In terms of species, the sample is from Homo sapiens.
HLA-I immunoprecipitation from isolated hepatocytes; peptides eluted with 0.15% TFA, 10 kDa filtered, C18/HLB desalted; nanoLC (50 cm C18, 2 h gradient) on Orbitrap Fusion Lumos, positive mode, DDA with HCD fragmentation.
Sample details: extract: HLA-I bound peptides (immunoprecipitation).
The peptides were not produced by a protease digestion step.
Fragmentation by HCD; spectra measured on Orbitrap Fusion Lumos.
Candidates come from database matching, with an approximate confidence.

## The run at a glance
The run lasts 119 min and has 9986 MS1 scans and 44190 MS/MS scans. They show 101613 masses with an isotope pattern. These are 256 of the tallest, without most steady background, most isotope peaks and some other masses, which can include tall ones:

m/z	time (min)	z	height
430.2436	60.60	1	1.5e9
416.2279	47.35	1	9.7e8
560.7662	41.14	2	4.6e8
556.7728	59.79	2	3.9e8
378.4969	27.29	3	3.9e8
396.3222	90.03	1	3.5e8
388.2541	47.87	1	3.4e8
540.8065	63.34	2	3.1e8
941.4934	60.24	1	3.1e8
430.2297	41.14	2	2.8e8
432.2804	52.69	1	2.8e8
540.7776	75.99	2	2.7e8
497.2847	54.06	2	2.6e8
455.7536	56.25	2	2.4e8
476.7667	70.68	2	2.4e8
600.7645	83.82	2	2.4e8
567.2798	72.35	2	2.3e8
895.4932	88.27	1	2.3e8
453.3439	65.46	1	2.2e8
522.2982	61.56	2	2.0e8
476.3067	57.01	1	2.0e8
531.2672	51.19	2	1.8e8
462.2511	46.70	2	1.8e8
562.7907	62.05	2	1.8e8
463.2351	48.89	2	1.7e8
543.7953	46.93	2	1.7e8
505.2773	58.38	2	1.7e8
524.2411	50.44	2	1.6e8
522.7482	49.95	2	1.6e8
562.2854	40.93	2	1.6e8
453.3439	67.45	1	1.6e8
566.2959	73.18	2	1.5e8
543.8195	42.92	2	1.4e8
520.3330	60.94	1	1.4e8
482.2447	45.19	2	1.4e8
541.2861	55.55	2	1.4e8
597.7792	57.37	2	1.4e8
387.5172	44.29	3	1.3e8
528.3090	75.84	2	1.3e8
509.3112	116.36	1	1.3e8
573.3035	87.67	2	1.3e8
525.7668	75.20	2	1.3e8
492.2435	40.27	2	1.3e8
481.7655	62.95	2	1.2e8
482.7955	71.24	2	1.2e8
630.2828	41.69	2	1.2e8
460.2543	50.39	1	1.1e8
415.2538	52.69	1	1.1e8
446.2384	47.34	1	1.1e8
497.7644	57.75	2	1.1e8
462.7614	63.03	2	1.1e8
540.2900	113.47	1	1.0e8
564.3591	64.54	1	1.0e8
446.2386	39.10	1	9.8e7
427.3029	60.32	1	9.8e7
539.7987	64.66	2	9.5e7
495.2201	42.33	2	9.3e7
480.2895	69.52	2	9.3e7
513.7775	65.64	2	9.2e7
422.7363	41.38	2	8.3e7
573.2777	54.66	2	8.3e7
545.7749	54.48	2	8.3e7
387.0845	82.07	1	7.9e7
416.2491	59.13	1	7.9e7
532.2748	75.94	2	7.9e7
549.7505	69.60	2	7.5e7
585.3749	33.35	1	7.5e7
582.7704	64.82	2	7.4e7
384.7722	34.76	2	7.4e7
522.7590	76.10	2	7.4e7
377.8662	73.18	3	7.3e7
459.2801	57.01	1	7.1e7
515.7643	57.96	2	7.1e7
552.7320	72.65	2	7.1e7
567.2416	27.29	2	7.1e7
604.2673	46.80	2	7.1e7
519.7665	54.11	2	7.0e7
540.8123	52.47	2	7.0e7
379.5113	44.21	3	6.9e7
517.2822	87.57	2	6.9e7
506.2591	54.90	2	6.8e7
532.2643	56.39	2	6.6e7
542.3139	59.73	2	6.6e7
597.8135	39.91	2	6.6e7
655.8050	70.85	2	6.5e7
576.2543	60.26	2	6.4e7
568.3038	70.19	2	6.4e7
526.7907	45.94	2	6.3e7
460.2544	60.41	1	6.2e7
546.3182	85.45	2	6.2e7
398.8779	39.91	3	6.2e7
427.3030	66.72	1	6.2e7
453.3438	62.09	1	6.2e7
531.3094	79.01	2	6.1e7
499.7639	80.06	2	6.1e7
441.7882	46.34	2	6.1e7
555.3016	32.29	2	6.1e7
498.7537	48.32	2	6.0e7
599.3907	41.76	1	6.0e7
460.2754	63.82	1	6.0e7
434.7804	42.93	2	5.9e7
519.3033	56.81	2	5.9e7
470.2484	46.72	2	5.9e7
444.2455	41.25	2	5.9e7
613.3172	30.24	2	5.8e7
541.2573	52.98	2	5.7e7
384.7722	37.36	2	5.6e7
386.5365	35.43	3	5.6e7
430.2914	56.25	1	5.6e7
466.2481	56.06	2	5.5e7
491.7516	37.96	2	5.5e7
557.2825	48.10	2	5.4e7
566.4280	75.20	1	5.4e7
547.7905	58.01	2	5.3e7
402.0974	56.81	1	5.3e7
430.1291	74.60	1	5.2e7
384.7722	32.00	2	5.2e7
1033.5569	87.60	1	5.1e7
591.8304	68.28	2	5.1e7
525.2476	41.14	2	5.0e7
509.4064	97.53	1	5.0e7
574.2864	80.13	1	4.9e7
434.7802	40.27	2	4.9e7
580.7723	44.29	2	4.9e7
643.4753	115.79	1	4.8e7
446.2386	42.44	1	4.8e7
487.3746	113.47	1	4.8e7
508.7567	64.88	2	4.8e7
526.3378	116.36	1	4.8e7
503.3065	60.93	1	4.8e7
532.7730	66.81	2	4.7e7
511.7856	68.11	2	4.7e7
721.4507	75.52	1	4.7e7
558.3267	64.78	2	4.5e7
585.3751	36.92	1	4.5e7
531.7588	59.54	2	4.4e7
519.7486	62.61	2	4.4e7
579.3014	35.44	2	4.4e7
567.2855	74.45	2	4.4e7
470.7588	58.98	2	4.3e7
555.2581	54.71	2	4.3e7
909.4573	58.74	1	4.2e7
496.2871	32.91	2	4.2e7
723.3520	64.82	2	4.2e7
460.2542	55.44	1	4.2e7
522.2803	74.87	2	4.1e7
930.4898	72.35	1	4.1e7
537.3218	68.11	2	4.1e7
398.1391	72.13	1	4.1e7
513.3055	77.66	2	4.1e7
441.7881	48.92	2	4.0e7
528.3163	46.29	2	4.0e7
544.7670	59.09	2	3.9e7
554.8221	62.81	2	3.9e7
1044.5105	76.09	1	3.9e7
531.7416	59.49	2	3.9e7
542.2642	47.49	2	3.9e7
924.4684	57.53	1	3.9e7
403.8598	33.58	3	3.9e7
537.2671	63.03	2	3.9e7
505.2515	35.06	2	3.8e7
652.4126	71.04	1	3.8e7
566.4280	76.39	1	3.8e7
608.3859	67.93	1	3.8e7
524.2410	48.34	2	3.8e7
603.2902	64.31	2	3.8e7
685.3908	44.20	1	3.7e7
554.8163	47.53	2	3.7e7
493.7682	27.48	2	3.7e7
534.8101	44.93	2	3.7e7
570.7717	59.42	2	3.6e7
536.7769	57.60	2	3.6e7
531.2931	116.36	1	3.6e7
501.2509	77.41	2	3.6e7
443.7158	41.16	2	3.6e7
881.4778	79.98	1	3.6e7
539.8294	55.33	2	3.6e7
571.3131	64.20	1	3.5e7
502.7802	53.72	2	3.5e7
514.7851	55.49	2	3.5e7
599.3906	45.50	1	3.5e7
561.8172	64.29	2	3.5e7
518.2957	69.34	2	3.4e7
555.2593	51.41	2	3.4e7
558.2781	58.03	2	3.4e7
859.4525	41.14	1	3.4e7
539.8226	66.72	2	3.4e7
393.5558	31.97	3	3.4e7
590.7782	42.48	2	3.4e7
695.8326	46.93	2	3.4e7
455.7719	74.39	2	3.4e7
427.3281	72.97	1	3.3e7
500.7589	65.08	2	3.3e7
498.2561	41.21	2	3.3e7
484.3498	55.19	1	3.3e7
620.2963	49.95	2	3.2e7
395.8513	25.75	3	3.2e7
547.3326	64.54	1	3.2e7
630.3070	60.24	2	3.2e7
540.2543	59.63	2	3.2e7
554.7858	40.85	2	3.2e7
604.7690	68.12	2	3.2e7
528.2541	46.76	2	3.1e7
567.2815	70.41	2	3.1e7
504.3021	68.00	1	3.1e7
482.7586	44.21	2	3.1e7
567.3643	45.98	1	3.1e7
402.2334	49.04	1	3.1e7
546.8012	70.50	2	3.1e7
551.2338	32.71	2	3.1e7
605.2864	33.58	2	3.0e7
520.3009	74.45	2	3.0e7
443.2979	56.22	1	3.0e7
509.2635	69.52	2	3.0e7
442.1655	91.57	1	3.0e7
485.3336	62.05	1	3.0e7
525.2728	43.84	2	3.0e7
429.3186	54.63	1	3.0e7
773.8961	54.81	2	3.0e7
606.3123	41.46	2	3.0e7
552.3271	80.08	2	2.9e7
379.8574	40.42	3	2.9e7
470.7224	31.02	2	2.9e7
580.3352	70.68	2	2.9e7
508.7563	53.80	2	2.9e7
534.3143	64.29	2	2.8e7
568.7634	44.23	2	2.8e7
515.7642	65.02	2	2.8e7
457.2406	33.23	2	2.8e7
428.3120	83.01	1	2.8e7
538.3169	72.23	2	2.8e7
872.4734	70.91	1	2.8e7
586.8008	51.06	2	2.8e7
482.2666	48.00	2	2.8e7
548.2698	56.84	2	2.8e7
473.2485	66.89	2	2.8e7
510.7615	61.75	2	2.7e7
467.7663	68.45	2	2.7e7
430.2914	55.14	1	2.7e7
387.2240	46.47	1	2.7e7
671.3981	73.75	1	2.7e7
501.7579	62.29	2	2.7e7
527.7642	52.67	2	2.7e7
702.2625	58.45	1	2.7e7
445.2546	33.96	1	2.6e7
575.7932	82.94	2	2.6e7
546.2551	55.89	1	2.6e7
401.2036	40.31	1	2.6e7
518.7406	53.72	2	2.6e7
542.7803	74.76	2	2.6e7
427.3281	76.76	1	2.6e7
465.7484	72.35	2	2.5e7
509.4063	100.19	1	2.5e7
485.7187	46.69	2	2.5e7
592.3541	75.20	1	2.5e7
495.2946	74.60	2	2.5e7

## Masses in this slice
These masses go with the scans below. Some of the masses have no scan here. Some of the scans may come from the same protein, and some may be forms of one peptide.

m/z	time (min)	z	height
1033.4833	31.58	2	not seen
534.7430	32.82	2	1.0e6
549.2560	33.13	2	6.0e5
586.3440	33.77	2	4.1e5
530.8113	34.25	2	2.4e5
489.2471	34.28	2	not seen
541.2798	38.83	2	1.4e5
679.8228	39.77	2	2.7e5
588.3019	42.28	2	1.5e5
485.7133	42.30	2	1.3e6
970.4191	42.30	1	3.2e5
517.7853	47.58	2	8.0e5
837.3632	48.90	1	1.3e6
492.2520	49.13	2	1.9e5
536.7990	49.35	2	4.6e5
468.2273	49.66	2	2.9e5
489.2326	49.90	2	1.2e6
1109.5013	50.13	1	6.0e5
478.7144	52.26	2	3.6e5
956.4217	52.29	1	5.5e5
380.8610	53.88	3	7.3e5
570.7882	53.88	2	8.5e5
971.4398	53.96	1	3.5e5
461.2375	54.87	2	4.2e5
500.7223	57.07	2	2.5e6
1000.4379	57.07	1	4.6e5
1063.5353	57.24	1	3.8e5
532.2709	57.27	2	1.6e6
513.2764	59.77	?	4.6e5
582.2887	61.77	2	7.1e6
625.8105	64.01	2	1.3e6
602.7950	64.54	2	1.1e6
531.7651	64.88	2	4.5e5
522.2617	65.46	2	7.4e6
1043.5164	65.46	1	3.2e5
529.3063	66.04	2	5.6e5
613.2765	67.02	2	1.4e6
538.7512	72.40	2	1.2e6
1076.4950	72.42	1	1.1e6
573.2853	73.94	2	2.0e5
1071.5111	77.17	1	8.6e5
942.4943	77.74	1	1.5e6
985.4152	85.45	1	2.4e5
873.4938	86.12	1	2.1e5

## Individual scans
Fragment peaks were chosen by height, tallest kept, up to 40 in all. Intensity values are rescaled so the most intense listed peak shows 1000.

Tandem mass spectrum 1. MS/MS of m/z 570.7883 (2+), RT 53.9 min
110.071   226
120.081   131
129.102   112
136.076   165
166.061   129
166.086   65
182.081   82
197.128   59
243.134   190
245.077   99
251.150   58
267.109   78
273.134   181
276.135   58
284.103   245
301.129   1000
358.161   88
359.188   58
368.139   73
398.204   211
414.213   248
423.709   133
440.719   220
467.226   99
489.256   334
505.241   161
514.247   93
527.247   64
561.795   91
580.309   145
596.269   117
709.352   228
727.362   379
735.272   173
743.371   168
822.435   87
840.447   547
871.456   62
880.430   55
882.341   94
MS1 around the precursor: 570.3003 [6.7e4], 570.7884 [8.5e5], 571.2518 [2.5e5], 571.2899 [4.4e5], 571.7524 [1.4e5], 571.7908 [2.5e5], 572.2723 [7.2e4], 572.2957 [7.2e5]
Matched peaks: 398.204 -> y3 | 527.247 -> y4 | 727.362 -> y6 | 840.447 -> y7 | 489.256 -> y8 2+ | 301.129 -> b2 | 414.213 -> b3 | 743.371 -> b6 | 880.430 -> b7 | 440.719 -> b7 2+ | 505.241 -> b8 2+ | 243.134 -> y2-H2O | 709.352 -> y6-H2O | 822.435 -> y7-H2O | 273.134 -> a2 | 251.150 -> HI internal | 267.109 -> EH internal | 467.226 -> SLEH internal | 110.071 -> imm H | 136.076 -> imm Y
Proposed sequence: YHISLEHEI
How sure: 99%
Competing matches: none in contention

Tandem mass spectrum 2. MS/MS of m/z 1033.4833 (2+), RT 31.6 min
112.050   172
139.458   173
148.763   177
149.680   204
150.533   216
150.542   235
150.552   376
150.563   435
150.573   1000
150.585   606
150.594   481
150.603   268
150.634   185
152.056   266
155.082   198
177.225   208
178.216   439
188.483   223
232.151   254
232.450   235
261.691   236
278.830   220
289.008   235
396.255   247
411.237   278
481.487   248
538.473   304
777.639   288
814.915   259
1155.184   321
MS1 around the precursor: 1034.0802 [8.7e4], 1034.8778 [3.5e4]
Matched peaks: -
Proposed sequence: none found

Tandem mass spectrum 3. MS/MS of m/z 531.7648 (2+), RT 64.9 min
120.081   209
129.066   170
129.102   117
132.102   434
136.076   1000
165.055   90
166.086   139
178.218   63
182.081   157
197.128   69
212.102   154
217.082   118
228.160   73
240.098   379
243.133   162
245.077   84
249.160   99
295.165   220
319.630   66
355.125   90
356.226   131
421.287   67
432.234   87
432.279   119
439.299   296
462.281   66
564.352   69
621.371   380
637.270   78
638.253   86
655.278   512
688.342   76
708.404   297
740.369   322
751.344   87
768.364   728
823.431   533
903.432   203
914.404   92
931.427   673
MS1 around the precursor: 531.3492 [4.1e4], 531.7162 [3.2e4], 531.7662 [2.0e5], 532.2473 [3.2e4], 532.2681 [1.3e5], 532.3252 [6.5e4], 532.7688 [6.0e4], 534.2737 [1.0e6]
Matched peaks: 132.102 -> y1 | 295.165 -> y2 | 564.352 -> y4 | 621.371 -> y5 | 708.404 -> y6 | 823.431 -> y7 | 240.098 -> b2 | 355.125 -> b3 | 655.278 -> b6 | 768.364 -> b7 | 931.427 -> b8 | 637.270 -> b6-H2O | 638.253 -> b6-NH3 | 319.630 -> b6-NH3 2+ | 751.344 -> b7-NH3 | 914.404 -> b8-NH3 | 212.102 -> a2 | 740.369 -> a7 | 903.432 -> a8 | 136.076 -> imm Y
Proposed sequence: [Gln->pyro-Glu]-QQDSGRLYL
How sure: 99%
Competing matches: none in contention

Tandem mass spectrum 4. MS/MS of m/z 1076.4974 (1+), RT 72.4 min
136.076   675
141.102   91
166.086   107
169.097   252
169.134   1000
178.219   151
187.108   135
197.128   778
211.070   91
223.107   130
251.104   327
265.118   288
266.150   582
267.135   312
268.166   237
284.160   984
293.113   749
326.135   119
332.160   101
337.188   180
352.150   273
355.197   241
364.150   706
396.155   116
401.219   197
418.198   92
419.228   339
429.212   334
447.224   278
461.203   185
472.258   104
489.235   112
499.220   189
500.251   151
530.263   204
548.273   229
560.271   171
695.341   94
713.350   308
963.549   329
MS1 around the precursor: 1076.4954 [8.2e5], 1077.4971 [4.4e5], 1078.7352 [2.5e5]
Matched peaks: 166.086 -> y1 | 267.135 -> y2 | 713.350 -> y6 | 293.113 -> b2 | 364.150 -> b3 | 461.203 -> b4 | 560.271 -> b5 | 499.220 -> y4-H2O | 695.341 -> y6-H2O | 265.118 -> a2 | 266.150 -> PVS-H2O internal | 268.166 -> APV internal | 284.160 -> PVS internal | 352.150 -> SYT internal | 355.197 -> APVS internal | 447.224 -> PVSY internal | 548.273 -> PVSYT internal | 136.076 -> imm Y
Proposed sequence: YEAPVSYTF
How sure: 99%
Competing matches: none in contention

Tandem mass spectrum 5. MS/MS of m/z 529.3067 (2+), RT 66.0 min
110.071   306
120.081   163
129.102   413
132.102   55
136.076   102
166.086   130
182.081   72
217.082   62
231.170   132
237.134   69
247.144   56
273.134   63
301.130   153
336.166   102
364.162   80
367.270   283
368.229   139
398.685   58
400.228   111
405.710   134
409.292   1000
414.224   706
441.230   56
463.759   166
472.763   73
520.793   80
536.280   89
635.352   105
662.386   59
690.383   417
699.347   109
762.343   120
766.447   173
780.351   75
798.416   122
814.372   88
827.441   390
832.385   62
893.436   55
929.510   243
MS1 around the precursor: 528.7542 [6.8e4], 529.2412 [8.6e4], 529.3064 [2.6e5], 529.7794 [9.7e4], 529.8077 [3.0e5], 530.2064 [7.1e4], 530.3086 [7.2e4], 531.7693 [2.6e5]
Matched peaks: 132.102 -> y1 | 231.170 -> y2 | 368.229 -> y3 | 766.447 -> y7 | 929.510 -> y8 | 690.383 -> b6 | 827.441 -> b7 | 414.224 -> b7 2+ | 463.759 -> b8 2+ | 405.710 -> b7-NH3 2+ | 662.386 -> a6 | 520.793 -> prec-NH3 2+ | 237.134 -> HV internal | 110.071 -> imm H | 136.076 -> imm Y
Proposed sequence: KYGDILHVI
How sure: 99%
Competing matches: none in contention

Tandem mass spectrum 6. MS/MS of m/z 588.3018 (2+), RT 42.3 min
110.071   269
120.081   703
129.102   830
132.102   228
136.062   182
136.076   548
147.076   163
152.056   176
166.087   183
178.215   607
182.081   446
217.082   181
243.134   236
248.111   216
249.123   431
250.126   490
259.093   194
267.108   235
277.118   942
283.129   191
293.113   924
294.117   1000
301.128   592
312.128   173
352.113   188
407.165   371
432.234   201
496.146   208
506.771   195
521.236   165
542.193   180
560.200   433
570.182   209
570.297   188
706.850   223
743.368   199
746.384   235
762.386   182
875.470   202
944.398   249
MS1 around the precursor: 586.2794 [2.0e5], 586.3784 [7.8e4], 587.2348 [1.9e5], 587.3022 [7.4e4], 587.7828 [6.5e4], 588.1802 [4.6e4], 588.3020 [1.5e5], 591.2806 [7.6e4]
Matched peaks: -
Proposed sequence: not identified

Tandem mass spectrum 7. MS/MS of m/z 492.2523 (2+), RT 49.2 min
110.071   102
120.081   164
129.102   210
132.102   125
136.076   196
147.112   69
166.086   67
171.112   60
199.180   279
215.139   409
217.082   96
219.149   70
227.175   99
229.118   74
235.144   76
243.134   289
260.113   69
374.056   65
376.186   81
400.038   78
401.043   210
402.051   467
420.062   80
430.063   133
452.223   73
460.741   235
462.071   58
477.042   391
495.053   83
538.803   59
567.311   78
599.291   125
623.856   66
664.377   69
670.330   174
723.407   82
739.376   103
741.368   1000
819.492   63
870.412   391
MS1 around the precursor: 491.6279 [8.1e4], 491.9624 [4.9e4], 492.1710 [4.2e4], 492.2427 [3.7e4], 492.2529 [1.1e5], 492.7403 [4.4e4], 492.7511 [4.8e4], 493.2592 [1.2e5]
Matched peaks: 452.223 -> y3 | 599.291 -> y4 | 670.330 -> y5 | 741.368 -> y6 | 870.412 -> y7 | 243.134 -> b2 | 215.139 -> a2 | 120.081 -> imm F | 136.076 -> imm Y
Proposed sequence: IEAAFRNY
How sure: 98%
Competing matches: none in contention

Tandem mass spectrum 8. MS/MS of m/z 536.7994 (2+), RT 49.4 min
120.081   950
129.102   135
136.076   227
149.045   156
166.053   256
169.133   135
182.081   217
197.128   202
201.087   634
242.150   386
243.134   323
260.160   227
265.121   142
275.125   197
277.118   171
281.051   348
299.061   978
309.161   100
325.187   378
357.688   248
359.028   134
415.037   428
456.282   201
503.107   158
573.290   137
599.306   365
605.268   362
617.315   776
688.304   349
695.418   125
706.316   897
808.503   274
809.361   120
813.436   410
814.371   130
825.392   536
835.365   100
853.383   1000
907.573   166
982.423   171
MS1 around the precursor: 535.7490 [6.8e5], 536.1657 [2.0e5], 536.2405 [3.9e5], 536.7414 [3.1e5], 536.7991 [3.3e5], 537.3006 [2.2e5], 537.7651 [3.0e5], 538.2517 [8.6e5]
Matched peaks: 260.160 -> y2 | 456.282 -> y4 | 275.125 -> b2 | 617.315 -> b5 | 309.161 -> b5 2+ | 357.688 -> b6 2+ | 813.436 -> b7 | 242.150 -> y2-H2O | 243.134 -> y2-NH3 | 599.306 -> b5-H2O | 325.187 -> PVQ internal
Proposed sequence: HHQTIPVQI
How sure: 85%
Competing matches: none in contention

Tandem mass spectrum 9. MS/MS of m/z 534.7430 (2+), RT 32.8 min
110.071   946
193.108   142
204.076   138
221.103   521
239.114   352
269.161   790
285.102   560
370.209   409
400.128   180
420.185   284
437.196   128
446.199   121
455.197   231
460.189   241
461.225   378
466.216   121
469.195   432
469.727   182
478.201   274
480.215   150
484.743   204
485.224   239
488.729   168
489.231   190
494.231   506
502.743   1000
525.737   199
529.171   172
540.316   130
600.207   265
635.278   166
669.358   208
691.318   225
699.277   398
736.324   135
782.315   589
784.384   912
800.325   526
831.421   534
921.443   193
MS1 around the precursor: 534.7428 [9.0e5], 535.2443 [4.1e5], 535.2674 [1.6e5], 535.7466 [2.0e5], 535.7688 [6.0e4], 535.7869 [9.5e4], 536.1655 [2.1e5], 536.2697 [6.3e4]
Matched peaks: 269.161 -> y2 | 370.209 -> y3 | 540.316 -> y5 | 669.358 -> y6 | 784.384 -> y7 | 921.443 -> y8 | 461.225 -> y8 2+ | 285.102 -> b2 | 400.128 -> b3 | 529.171 -> b4 | 600.207 -> b5 | 699.277 -> b6 | 800.325 -> b7 | 469.195 -> b8 2+ | 221.103 -> b2-CH4SO | 635.278 -> b6-CH4SO | 736.324 -> b7-CH4SO | 782.315 -> b7-H2O | 460.189 -> b8-H2O 2+ | 502.743 -> prec-CH4SO 2+ | 525.737 -> prec-H2O 2+ | 239.114 -> TH internal | 110.071 -> imm H
Proposed sequence: M[Oxidation]HDEAVTHL
How sure: 99%
Competing matches: none in contention

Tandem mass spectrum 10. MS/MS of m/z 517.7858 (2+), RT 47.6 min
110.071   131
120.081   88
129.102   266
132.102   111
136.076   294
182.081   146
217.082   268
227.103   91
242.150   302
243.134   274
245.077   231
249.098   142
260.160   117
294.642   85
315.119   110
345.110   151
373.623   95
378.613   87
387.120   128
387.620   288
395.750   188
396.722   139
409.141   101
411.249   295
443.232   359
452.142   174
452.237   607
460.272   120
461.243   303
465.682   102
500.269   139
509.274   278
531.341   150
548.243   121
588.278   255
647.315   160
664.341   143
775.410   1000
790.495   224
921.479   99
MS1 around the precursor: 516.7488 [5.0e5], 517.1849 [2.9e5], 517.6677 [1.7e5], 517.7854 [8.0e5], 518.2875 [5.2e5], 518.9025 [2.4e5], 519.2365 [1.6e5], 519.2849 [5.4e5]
Matched peaks: 132.102 -> y1 | 260.160 -> y2 | 790.495 -> y6 | 395.750 -> y6 2+ | 460.272 -> y7 2+ | 245.077 -> b2 | 548.243 -> b4 | 647.315 -> b5 | 775.410 -> b6 | 452.237 -> b7 2+ | 242.150 -> y2-H2O | 243.134 -> y2-NH3 | 443.232 -> b7-H2O 2+ | 217.082 -> a2 | 509.274 -> prec-NH3 2+ | 531.341 -> FRVK internal | 120.081 -> imm F
Proposed sequence: DEFRVKQL
How sure: 95%
Competing matches: none in contention

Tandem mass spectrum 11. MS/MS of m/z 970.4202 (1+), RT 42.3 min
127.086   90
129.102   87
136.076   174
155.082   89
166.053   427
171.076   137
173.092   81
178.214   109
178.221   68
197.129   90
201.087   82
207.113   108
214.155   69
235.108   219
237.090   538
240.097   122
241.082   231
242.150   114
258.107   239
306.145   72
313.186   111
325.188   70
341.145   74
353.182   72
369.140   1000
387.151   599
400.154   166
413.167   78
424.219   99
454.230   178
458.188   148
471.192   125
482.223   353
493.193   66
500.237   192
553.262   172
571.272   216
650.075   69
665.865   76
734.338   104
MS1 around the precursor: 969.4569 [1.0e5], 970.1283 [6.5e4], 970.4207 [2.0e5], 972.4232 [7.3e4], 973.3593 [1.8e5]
Matched peaks: 166.053 -> y1 | 237.090 -> y2 | 400.154 -> y3 | 471.192 -> y4 | 387.151 -> b3 | 500.237 -> b4 | 571.272 -> b5 | 734.338 -> b6 | 173.092 -> y2-CH4SO | 482.223 -> b4-H2O | 553.262 -> b5-H2O | 207.113 -> AY-CO internal | 214.155 -> QI-CO internal | 235.108 -> AY internal | 240.097 -> EQ-H2O internal | 242.150 -> QI internal | 258.107 -> EQ internal | 306.145 -> AYA internal | 313.186 -> QIA internal | 136.076 -> imm Y
Proposed sequence: EEQIAYAM[Oxidation]
How sure: 98%
Competing matches: none in contention

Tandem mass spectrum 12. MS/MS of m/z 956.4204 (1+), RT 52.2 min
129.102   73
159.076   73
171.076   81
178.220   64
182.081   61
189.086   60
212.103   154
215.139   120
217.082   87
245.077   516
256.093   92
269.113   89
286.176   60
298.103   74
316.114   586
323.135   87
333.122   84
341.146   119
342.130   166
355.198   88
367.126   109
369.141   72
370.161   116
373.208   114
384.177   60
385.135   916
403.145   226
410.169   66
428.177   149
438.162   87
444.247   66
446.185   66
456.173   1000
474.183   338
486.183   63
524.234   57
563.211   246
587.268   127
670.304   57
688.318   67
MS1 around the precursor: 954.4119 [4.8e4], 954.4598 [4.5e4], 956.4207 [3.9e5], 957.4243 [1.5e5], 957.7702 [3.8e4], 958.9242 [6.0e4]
Matched peaks: 182.081 -> y1 | 269.113 -> y2 | 370.161 -> y3 | 245.077 -> b2 | 316.114 -> b3 | 403.145 -> b4 | 474.183 -> b5 | 587.268 -> b6 | 688.318 -> b7 | 385.135 -> b4-H2O | 456.173 -> b5-H2O | 670.304 -> b7-H2O | 217.082 -> a2 | 446.185 -> a5 | 159.076 -> AS internal | 171.076 -> TS-H2O internal | 189.086 -> TS internal | 215.139 -> IT internal | 286.176 -> AIT internal | 373.208 -> SAIT internal
Proposed sequence: DEASAITSY
How sure: 99%
Competing matches: none in contention

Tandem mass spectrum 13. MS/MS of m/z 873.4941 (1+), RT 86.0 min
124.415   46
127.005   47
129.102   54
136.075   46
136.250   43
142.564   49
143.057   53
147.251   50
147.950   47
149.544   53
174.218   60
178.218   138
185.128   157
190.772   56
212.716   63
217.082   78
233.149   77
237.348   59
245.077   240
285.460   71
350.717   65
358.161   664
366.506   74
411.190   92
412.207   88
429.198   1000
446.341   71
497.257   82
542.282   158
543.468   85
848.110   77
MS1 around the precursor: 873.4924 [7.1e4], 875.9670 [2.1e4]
Matched peaks: 245.077 -> b2 | 358.161 -> b3 | 429.198 -> b4 | 542.282 -> b5 | 411.190 -> b4-H2O | 217.082 -> a2 | 185.128 -> LA internal
Proposed sequence: DELALLSL
How sure: 40%
Competing matches: DELALVTI [40%]
The evidence is split between these peptides.

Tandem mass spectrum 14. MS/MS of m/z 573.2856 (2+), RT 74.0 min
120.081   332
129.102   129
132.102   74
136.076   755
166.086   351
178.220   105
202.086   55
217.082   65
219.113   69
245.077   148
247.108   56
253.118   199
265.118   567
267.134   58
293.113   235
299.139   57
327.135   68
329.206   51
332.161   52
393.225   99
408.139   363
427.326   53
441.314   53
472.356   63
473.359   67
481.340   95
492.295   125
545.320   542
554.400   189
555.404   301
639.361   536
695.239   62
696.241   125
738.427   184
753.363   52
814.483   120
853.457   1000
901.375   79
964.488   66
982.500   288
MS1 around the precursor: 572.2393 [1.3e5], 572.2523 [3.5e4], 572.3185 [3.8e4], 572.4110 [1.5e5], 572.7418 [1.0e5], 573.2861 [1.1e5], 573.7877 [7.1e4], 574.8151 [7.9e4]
Matched peaks: 166.086 -> y1 | 393.225 -> y3 | 492.295 -> y4 | 639.361 -> y5 | 738.427 -> y6 | 853.457 -> y7 | 982.500 -> y8 | 293.113 -> b2 | 408.139 -> b3 | 219.113 -> y2-H2O | 964.488 -> y8-H2O | 265.118 -> a2 | 217.082 -> ED-CO internal | 245.077 -> ED internal | 120.081 -> imm F | 136.076 -> imm Y
Proposed sequence: YEDVFVRAF
How sure: 99%
Competing matches: none in contention

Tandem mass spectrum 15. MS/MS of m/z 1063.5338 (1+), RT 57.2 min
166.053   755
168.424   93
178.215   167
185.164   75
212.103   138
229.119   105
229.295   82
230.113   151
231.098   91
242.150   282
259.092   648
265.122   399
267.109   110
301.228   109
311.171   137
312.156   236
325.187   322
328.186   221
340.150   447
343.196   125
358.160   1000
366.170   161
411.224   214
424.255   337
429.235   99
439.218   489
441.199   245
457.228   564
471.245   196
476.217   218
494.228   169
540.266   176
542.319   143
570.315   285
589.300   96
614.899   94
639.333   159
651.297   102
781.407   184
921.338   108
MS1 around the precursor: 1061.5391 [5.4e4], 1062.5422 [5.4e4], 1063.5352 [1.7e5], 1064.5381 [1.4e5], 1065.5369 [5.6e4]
Matched peaks: 166.053 -> y1 | 265.122 -> y2 | 366.170 -> y3 | 494.228 -> y4 | 259.092 -> b2 | 358.160 -> b3 | 457.228 -> b4 | 570.315 -> b5 | 476.217 -> y4-H2O | 589.300 -> y5-H2O | 439.218 -> b4-H2O | 781.407 -> b7-H2O | 231.098 -> a2 | 429.235 -> a4 | 542.319 -> a5 | 212.103 -> QT-H2O internal | 229.119 -> EV internal | 230.113 -> QT internal | 242.150 -> LQ internal | 325.187 -> LQT-H2O internal | 328.186 -> EVV internal | 343.196 -> LQT internal
Proposed sequence: EEVVLQTVM[Oxidation]
How sure: 99%
Competing matches: none in contention

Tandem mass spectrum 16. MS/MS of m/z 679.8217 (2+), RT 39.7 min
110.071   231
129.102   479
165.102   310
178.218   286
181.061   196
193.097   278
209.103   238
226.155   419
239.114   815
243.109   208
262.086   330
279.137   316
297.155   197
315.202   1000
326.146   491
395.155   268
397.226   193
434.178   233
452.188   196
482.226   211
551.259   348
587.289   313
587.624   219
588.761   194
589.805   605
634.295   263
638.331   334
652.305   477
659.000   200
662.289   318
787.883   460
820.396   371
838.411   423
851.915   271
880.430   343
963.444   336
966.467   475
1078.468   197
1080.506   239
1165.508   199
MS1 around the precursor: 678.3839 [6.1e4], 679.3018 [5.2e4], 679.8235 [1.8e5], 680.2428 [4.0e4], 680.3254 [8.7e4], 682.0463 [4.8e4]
Matched peaks: 279.137 -> y2 | 239.114 -> b2 | 326.146 -> b3 | 551.259 -> b6 | 652.305 -> b7 | 838.411 -> b9 | 966.467 -> b10 | 1080.506 -> b11 | 634.295 -> b7-H2O | 820.396 -> b9-H2O | 110.071 -> imm H
Proposed sequence: THSPAGTSVQNM[Oxidation]L
How sure: 99%
Competing matches: none in contention

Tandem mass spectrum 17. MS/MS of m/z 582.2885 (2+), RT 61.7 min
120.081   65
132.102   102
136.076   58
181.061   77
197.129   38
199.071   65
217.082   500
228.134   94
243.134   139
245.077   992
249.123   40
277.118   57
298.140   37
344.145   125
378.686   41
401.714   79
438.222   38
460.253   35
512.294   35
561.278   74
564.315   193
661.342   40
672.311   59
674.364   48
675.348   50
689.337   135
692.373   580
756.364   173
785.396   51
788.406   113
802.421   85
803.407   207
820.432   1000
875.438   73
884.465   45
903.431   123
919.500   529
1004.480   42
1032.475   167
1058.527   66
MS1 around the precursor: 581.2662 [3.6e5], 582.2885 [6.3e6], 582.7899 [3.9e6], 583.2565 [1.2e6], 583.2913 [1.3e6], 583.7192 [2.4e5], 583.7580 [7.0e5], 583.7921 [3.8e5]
Matched peaks: 132.102 -> y1 | 564.315 -> y4 | 692.373 -> y5 | 820.432 -> y6 | 919.500 -> y7 | 460.253 -> y7 2+ | 245.077 -> b2 | 344.145 -> b3 | 756.364 -> b6 | 378.686 -> b6 2+ | 903.431 -> b7 | 1032.475 -> b8 | 243.134 -> y2-H2O | 674.364 -> y5-H2O | 675.348 -> y5-NH3 | 802.421 -> y6-H2O | 803.407 -> y6-NH3 | 401.714 -> y6-H2O 2+ | 217.082 -> a2 | 875.438 -> a7 | 1004.480 -> a8 | 228.134 -> VQ internal | 249.123 -> FE-CO internal | 277.118 -> FE internal | 512.294 -> VQQR internal | 561.278 -> QRFE internal | 120.081 -> imm F
Proposed sequence: DEVQQRFEL
How sure: 99%
Competing matches: none in contention

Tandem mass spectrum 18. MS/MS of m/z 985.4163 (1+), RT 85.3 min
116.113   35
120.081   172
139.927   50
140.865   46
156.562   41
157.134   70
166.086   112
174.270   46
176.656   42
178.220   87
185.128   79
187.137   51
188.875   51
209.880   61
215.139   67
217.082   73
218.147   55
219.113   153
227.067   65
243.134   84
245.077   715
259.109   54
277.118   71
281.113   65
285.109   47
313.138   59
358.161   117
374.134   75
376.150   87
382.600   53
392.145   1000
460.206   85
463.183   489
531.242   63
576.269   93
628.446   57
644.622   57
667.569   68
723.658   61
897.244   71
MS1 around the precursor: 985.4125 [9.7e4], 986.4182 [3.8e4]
Matched peaks: 166.086 -> y1 | 281.113 -> y2 | 245.077 -> b2 | 392.145 -> b3 | 463.183 -> b4 | 576.269 -> b5 | 217.082 -> a2 | 157.134 -> AL-CO internal | 185.128 -> AL internal | 215.139 -> LE-CO internal | 219.113 -> FA internal | 243.134 -> LE internal | 259.109 -> EF-H2O internal | 277.118 -> EF internal | 358.161 -> LED internal | 120.081 -> imm F
Proposed sequence: DEFALEDF
How sure: 98%
Competing matches: none in contention

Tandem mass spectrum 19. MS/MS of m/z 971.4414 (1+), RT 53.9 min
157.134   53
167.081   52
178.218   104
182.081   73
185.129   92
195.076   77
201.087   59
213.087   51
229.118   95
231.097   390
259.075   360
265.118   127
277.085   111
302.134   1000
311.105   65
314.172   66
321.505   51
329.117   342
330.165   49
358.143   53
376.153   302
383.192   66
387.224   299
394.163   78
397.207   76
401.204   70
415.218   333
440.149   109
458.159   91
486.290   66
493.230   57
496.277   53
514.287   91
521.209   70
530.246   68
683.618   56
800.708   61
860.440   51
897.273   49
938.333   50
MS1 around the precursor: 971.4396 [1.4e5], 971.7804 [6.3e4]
Matched peaks: 182.081 -> y1 | 329.117 -> y2 | 458.159 -> y3 | 231.097 -> b2 | 302.134 -> b3 | 415.218 -> b4 | 514.287 -> b5 | 265.118 -> y2-CH4SO | 311.105 -> y2-H2O | 394.163 -> y3-CH4SO | 440.149 -> y3-H2O | 493.230 -> y4-CH4SO | 397.207 -> b4-H2O | 496.277 -> b5-H2O | 387.224 -> a4 | 486.290 -> a5 | 157.134 -> AI-CO internal | 185.129 -> AI internal | 201.087 -> EA internal | 229.118 -> VE internal | 259.075 -> EM[Oxidation]-H2O internal | 277.085 -> EM[Oxidation] internal | 314.172 -> EAI internal | 358.143 -> VEM[Oxidation]-H2O internal | 376.153 -> VEM[Oxidation] internal
Proposed sequence: TEAIVEM[Oxidation]Y
How sure: 99%
Competing matches: none in contention

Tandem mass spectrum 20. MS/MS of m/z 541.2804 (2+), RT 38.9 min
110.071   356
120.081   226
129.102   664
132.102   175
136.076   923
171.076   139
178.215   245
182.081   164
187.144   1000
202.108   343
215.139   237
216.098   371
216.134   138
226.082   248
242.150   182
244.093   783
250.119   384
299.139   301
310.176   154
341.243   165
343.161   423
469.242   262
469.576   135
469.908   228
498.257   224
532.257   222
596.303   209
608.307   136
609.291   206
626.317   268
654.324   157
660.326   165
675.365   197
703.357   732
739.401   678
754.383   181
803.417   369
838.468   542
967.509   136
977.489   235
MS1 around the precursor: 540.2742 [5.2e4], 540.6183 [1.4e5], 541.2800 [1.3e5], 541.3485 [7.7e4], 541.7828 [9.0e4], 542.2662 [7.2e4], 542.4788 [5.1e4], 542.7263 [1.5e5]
Matched peaks: 182.081 -> y1 | 310.176 -> y2 | 498.257 -> y4 | 626.317 -> y5 | 739.401 -> y6 | 838.468 -> y7 | 967.509 -> y8 | 244.093 -> b2 | 343.161 -> b3 | 608.307 -> y5-H2O | 609.291 -> y5-NH3 | 226.082 -> b2-H2O | 216.098 -> a2 | 216.134 -> SK internal | 242.150 -> IQ internal | 136.076 -> imm Y
Proposed sequence: NEVIQTSKY
How sure: 99%
Competing matches: none in contention

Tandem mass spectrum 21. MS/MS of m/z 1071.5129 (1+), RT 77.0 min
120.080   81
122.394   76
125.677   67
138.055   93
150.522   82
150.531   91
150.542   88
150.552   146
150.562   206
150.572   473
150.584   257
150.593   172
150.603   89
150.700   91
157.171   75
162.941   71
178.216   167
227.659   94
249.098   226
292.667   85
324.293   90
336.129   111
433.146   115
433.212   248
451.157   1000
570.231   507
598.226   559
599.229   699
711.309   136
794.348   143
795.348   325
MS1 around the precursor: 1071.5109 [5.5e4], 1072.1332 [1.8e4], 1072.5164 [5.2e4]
Matched peaks: 249.098 -> b2 | 336.129 -> b3 | 451.157 -> b4 | 598.226 -> b5 | 711.309 -> b6 | 433.146 -> b4-H2O | 794.348 -> b7-H2O | 570.231 -> a5 | 120.080 -> imm F
Proposed sequence: [Gln->pyro-Glu]-QHSDFLTQI
How sure: 99%
Competing matches: none in contention

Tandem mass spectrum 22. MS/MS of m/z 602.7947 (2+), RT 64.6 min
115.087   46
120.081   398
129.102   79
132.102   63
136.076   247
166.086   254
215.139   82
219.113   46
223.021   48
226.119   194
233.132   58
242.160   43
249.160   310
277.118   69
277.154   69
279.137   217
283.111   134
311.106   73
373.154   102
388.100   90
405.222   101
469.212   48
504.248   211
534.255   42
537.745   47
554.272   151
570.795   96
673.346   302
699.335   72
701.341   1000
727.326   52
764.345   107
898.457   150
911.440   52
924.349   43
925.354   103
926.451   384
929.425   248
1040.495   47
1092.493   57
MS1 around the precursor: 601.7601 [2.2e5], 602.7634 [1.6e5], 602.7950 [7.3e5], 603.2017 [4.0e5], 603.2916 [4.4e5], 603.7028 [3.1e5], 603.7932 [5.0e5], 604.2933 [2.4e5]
Matched peaks: 132.102 -> y1 | 279.137 -> y2 | 504.248 -> y4 | 554.272 -> b4 | 701.341 -> b5 | 926.451 -> b7 | 215.139 -> y2-CH4SO | 673.346 -> a5 | 898.457 -> a7 | 570.795 -> prec-CH4SO 2+ | 219.113 -> AF internal | 226.119 -> PQ internal | 373.154 -> PQM[Oxidation] internal | 120.081 -> imm F | 136.076 -> imm Y
Proposed sequence: RYYAFPQM[Oxidation]I
How sure: 99%
Competing matches: none in contention
Probably mixed in: LYTEKFEEF, charge 2, m/z 603.29; its peaks: 166.086 -> y1 | 277.154 -> b2 | 699.335 -> y5 | 929.425 -> y7 | 1040.495 -> b8 | 1092.493 -> y8

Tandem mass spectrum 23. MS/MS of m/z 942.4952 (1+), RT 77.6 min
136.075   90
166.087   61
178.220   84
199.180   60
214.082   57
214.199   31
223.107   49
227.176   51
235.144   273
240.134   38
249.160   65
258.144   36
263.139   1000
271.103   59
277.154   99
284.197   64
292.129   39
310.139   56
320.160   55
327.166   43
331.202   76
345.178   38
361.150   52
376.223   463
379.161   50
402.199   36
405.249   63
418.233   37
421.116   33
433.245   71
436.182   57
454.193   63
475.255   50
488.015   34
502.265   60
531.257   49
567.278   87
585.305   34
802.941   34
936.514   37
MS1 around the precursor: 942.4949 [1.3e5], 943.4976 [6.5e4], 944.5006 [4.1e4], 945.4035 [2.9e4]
Matched peaks: 166.087 -> y1 | 223.107 -> y2 | 310.139 -> y3 | 454.193 -> y5 | 567.278 -> y6 | 263.139 -> b2 | 376.223 -> b3 | 292.129 -> y3-H2O | 379.161 -> y4-H2O | 436.182 -> y5-H2O | 235.144 -> a2 | 199.180 -> II-CO internal | 227.176 -> II internal | 240.134 -> IGS-H2O internal | 249.160 -> YI-CO internal | 258.144 -> IGS internal | 277.154 -> YI internal | 284.197 -> IIG internal | 345.178 -> IGSS internal | 136.075 -> imm Y
Proposed sequence: VYIIGSSGF
How sure: 99%
Competing matches: none in contention

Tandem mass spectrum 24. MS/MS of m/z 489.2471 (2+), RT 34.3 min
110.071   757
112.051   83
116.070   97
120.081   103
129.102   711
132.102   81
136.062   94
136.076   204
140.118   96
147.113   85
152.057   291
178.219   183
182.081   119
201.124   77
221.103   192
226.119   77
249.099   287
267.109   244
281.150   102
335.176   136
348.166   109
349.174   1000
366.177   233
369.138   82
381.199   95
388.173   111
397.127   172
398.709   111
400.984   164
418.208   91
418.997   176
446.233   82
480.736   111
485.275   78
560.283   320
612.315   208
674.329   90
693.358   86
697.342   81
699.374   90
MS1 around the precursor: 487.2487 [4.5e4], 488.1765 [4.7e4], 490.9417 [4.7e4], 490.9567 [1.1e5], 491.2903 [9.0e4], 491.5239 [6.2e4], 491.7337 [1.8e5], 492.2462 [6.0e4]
Matched peaks: 182.081 -> y1 | 281.150 -> y2 | 418.208 -> y3 | 612.315 -> y5 | 267.109 -> b2 | 366.177 -> b3 | 560.283 -> b5 | 697.342 -> b6 | 349.174 -> b6 2+ | 398.709 -> b7 2+ | 249.099 -> b2-H2O | 348.166 -> b3-H2O | 480.736 -> prec-NH3 2+ | 110.071 -> imm H | 136.076 -> imm Y
Proposed sequence: HEVPPHVY
How sure: 99%
Competing matches: none in contention

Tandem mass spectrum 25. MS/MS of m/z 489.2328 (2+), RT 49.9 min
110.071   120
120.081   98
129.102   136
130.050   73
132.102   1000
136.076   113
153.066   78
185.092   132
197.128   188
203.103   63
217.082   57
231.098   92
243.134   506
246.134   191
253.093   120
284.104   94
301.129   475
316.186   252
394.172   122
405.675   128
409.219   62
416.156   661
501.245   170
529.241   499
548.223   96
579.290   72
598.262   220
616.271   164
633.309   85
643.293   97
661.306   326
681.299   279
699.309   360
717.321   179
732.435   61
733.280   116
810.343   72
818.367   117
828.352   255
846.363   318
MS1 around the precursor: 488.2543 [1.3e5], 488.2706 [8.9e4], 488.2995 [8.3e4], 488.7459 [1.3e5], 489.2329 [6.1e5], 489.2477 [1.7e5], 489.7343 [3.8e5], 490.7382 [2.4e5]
Matched peaks: 132.102 -> y1 | 301.129 -> b2 | 416.156 -> b3 | 529.241 -> b4 | 616.271 -> b5 | 717.321 -> b6 | 846.363 -> b7 | 243.134 -> y2-H2O | 598.262 -> b5-H2O | 699.309 -> b6-H2O | 828.352 -> b7-H2O | 501.245 -> a4 | 818.367 -> a7 | 203.103 -> TE-CO internal | 231.098 -> TE internal | 253.093 -> HD internal | 110.071 -> imm H | 136.076 -> imm Y
Proposed sequence: YHDISTEL
How sure: 99%
Competing matches: none in contention

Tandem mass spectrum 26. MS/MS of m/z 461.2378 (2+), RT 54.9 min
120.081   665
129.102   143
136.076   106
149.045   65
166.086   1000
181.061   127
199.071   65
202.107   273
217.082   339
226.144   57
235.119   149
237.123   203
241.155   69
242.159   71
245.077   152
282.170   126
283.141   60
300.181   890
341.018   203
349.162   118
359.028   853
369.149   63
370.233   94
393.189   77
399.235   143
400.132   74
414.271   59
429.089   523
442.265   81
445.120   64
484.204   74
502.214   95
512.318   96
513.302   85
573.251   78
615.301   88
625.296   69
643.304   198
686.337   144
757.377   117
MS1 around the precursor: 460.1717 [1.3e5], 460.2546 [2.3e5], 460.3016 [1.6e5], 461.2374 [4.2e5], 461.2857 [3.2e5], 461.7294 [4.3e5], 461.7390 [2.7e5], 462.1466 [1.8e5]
Matched peaks: 166.086 -> y1 | 245.077 -> b2 | 643.304 -> b6 | 625.296 -> b6-H2O | 217.082 -> a2 | 399.235 -> NGKV internal | 120.081 -> imm F
Proposed sequence: DENGKVIF
How sure: 90%
Competing matches: none in contention

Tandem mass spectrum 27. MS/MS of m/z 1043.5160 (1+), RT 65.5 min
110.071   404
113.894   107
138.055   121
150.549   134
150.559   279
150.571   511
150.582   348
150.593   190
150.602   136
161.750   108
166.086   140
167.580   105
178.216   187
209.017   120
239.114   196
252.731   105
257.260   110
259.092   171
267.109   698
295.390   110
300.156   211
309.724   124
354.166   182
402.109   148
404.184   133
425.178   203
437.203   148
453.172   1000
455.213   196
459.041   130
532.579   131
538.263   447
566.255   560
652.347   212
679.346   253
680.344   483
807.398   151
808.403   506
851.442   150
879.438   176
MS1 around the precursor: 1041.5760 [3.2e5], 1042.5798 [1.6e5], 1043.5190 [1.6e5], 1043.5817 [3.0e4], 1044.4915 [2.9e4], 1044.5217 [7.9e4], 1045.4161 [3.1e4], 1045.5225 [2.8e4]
Matched peaks: 166.086 -> y1 | 267.109 -> b2 | 453.172 -> b4 | 566.255 -> b5 | 679.346 -> b6 | 807.398 -> b7 | 239.114 -> a2 | 425.178 -> a4 | 538.263 -> a5 | 300.156 -> GEI internal | 110.071 -> imm H
Proposed sequence: HEGEILQAF
How sure: 99%
Competing matches: none in contention

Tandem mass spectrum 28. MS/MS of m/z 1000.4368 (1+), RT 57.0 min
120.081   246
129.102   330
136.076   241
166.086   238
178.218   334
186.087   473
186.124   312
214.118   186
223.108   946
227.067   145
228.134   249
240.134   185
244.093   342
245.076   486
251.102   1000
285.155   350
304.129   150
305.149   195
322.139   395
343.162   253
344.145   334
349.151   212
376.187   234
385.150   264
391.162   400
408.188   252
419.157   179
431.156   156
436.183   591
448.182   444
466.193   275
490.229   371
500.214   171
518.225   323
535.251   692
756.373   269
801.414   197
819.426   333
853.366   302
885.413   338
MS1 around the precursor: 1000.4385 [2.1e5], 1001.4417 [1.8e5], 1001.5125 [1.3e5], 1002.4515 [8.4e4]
Matched peaks: 166.086 -> y1 | 223.108 -> y2 | 466.193 -> y4 | 251.102 -> b2 | 322.139 -> b3 | 436.183 -> b4 | 535.251 -> b5 | 448.182 -> y4-H2O | 419.157 -> b4-NH3 | 518.225 -> b5-NH3 | 408.188 -> a4 | 186.087 -> AN internal | 186.124 -> NV-CO internal | 214.118 -> NV internal | 228.134 -> VQ internal | 244.093 -> QD internal | 285.155 -> ANV internal | 343.162 -> VQD internal | 349.151 -> YAN internal | 120.081 -> imm F | 136.076 -> imm Y
Proposed sequence: SYANVQDGF
How sure: 99%
Competing matches: none in contention

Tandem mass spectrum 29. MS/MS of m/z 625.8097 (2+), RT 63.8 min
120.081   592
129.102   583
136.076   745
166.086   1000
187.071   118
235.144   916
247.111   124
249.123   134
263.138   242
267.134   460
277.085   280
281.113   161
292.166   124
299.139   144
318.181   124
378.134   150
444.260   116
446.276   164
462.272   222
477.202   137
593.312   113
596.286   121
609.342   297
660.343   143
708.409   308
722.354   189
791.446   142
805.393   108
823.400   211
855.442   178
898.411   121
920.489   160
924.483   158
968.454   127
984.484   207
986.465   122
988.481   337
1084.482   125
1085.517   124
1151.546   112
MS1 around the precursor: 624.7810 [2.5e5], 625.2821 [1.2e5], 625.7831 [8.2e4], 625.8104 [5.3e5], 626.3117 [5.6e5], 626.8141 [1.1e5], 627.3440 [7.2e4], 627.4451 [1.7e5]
Matched peaks: 166.086 -> y1 | 267.134 -> y2 | 988.481 -> y8 | 1151.546 -> y9 | 263.138 -> b2 | 462.272 -> b4 | 609.342 -> b5 | 708.409 -> b6 | 855.442 -> b7 | 984.484 -> b8 | 249.123 -> y2-H2O | 924.483 -> y8-CH4SO | 444.260 -> b4-H2O | 791.446 -> b7-CH4SO | 920.489 -> b8-CH4SO | 235.144 -> a2 | 247.111 -> VM[Oxidation] internal | 277.085 -> M[Oxidation]E internal | 292.166 -> YK internal | 318.181 -> AFV internal | 378.134 -> M[Oxidation]ET internal | 446.276 -> KAFV internal | 477.202 -> VM[Oxidation]ET internal | 120.081 -> imm F | 136.076 -> imm Y
Proposed sequence: VYKAFVM[Oxidation]ETF
How sure: 99%
Competing matches: none in contention

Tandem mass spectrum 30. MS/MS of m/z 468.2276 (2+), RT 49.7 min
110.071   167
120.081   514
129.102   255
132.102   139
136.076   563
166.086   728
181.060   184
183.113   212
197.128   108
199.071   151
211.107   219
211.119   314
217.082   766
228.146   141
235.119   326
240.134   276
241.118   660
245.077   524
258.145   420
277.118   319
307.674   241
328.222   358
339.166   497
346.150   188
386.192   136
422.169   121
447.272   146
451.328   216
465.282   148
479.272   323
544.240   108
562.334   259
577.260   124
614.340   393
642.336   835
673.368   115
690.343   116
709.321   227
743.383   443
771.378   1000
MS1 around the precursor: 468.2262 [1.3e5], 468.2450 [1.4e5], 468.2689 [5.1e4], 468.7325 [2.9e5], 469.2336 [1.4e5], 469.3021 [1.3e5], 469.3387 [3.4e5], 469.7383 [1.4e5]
Matched peaks: 132.102 -> y1 | 328.222 -> y3 | 465.282 -> y4 | 562.334 -> y5 | 245.077 -> b2 | 447.272 -> y4-H2O | 673.368 -> y6-H2O | 217.082 -> a2 | 110.071 -> imm H
Proposed sequence: DEEPHPVL
How sure: 99%
Competing matches: none in contention

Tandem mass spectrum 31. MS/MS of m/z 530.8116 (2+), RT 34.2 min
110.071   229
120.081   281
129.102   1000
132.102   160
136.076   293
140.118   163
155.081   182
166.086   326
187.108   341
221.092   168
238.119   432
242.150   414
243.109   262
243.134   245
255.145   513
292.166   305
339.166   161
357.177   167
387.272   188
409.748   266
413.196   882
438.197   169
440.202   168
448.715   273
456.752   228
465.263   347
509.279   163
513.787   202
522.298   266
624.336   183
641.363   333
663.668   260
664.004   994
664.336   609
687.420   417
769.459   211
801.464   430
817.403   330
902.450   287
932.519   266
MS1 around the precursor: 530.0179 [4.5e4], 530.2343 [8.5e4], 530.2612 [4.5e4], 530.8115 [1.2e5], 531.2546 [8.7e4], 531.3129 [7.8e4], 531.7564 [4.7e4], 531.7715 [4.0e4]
Matched peaks: 132.102 -> y1 | 641.363 -> y6 | 769.459 -> y7 | 932.519 -> y8 | 292.166 -> b2 | 687.420 -> b6 | 801.464 -> b7 | 465.263 -> b8 2+ | 242.150 -> y2-H2O | 243.134 -> y2-NH3 | 357.177 -> y3-NH3 | 624.336 -> y6-NH3 | 456.752 -> b8-NH3 2+ | 522.298 -> prec-NH3 2+ | 136.076 -> imm Y
Proposed sequence: KYKPAVNQI
How sure: 99%
Competing matches: none in contention

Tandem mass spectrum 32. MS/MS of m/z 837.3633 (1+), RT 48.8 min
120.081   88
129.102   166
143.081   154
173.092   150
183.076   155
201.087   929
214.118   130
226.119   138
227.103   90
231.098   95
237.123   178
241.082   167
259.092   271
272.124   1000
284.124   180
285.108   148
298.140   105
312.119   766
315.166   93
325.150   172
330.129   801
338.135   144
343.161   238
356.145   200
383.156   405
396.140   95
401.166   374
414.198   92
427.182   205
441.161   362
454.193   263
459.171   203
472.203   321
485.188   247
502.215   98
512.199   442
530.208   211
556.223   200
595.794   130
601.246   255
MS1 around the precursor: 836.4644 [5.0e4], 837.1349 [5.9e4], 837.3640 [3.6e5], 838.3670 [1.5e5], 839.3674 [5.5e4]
Matched peaks: 237.123 -> y2 | 259.092 -> b2 | 330.129 -> b3 | 459.171 -> b4 | 530.208 -> b5 | 601.246 -> b6 | 441.161 -> b4-H2O | 512.199 -> b5-H2O | 231.098 -> a2 | 502.215 -> a5 | 214.118 -> AAA internal | 272.124 -> AEA internal | 343.161 -> AEAA internal | 401.166 -> EAEA internal | 120.081 -> imm F
Proposed sequence: EEAEAAAF
How sure: 99%
Competing matches: none in contention

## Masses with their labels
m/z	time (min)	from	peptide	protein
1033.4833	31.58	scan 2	unlabelled	-
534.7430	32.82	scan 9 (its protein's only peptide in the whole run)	M[Oxidation]HDEAVTHL	MAN2B2 (rests on one peptide)
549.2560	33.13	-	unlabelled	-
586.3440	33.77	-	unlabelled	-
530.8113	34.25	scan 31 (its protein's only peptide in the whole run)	KYKPAVNQI	AKR1B1 (rests on one peptide)
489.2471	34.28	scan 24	HEVPPHVY	MYH14
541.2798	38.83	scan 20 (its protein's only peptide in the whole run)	NEVIQTSKY	DHX35 (rests on one peptide)
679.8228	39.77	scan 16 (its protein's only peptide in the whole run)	THSPAGTSVQNM[Oxidation]L	LIPA (rests on one peptide)
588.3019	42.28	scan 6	unlabelled	-
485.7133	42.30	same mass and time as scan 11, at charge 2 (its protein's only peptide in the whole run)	EEQIAYAM[Oxidation]	PSMD4 (rests on one peptide)
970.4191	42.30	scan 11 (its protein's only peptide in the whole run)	EEQIAYAM[Oxidation]	PSMD4 (rests on one peptide)
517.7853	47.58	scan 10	DEFRVKQL	PALM2AKAP2
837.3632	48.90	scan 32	EEAEAAAF	PALM2AKAP2 (or a close relative)
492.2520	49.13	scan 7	IEAAFRNY	PGAM5
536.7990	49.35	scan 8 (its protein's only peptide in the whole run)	HHQTIPVQI	CCDC146 (rests on one peptide)
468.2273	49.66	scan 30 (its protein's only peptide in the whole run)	DEEPHPVL	FBXO42 (rests on one peptide)
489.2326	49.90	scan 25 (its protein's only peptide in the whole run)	YHDISTEL	TBC1D8B (rests on one peptide)
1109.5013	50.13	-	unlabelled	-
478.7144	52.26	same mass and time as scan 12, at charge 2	DEASAITSY	FAM199X
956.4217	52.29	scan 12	DEASAITSY	FAM199X
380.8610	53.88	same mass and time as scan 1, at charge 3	YHISLEHEI	POLR2G
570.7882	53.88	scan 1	YHISLEHEI	POLR2G
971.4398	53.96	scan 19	TEAIVEM[Oxidation]Y	MYH14
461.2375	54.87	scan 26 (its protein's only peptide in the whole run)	DENGKVIF	AKR1C3 (or a close relative) (rests on one peptide)
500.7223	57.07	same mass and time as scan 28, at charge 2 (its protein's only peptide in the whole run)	SYANVQDGF	ANKRD22 (rests on one peptide)
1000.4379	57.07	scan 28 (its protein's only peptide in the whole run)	SYANVQDGF	ANKRD22 (rests on one peptide)
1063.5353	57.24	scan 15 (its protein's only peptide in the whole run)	EEVVLQTVM[Oxidation]	NIBAN2 (rests on one peptide)
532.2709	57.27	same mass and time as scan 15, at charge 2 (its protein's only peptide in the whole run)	EEVVLQTVM[Oxidation]	NIBAN2 (rests on one peptide)
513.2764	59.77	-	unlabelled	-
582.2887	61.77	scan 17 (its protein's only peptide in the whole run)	DEVQQRFEL	L2HGDH (rests on one peptide)
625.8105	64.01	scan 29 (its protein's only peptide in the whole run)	VYKAFVM[Oxidation]ETF	TMEM147 (rests on one peptide)
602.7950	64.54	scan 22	RYYAFPQM[Oxidation]I	GAMT
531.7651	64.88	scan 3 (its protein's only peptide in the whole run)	[Gln->pyro-Glu]-QQDSGRLYL	CCAR2 (rests on one peptide)
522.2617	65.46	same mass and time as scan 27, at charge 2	HEGEILQAF	WDR6
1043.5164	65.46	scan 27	HEGEILQAF	WDR6
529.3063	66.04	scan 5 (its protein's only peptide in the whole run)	KYGDILHVI	DLG2 (rests on one peptide)
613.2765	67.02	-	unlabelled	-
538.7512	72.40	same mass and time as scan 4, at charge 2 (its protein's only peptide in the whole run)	YEAPVSYTF	CGNL1 (rests on one peptide)
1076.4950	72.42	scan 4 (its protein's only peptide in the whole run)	YEAPVSYTF	CGNL1 (rests on one peptide)
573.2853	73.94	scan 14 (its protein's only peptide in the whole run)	YEDVFVRAF	ACSL3 (rests on one peptide)
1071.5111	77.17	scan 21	[Gln->pyro-Glu]-QHSDFLTQI	ITGAD
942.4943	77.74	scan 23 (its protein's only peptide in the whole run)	VYIIGSSGF	SCCPDH (rests on one peptide)
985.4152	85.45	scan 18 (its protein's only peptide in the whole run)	DEFALEDF	NELFB (rests on one peptide)
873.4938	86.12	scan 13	DELALLSL (only a guess)	-

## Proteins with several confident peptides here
- Scans 10 and 32: 2 peptides of PALM2-AKAP2 fusion protein (PALM2AKAP2, Q9Y2D5). These scans cover residues 73-80 and 839-846 of its 1103 residues. 1 of the peptides could also come from a close relative.
- Scans 19 and 24: 2 peptides of Myosin-14 (MYH14, Q7Z406). These scans cover residues 155-162 and 168-175 of its 1995 residues.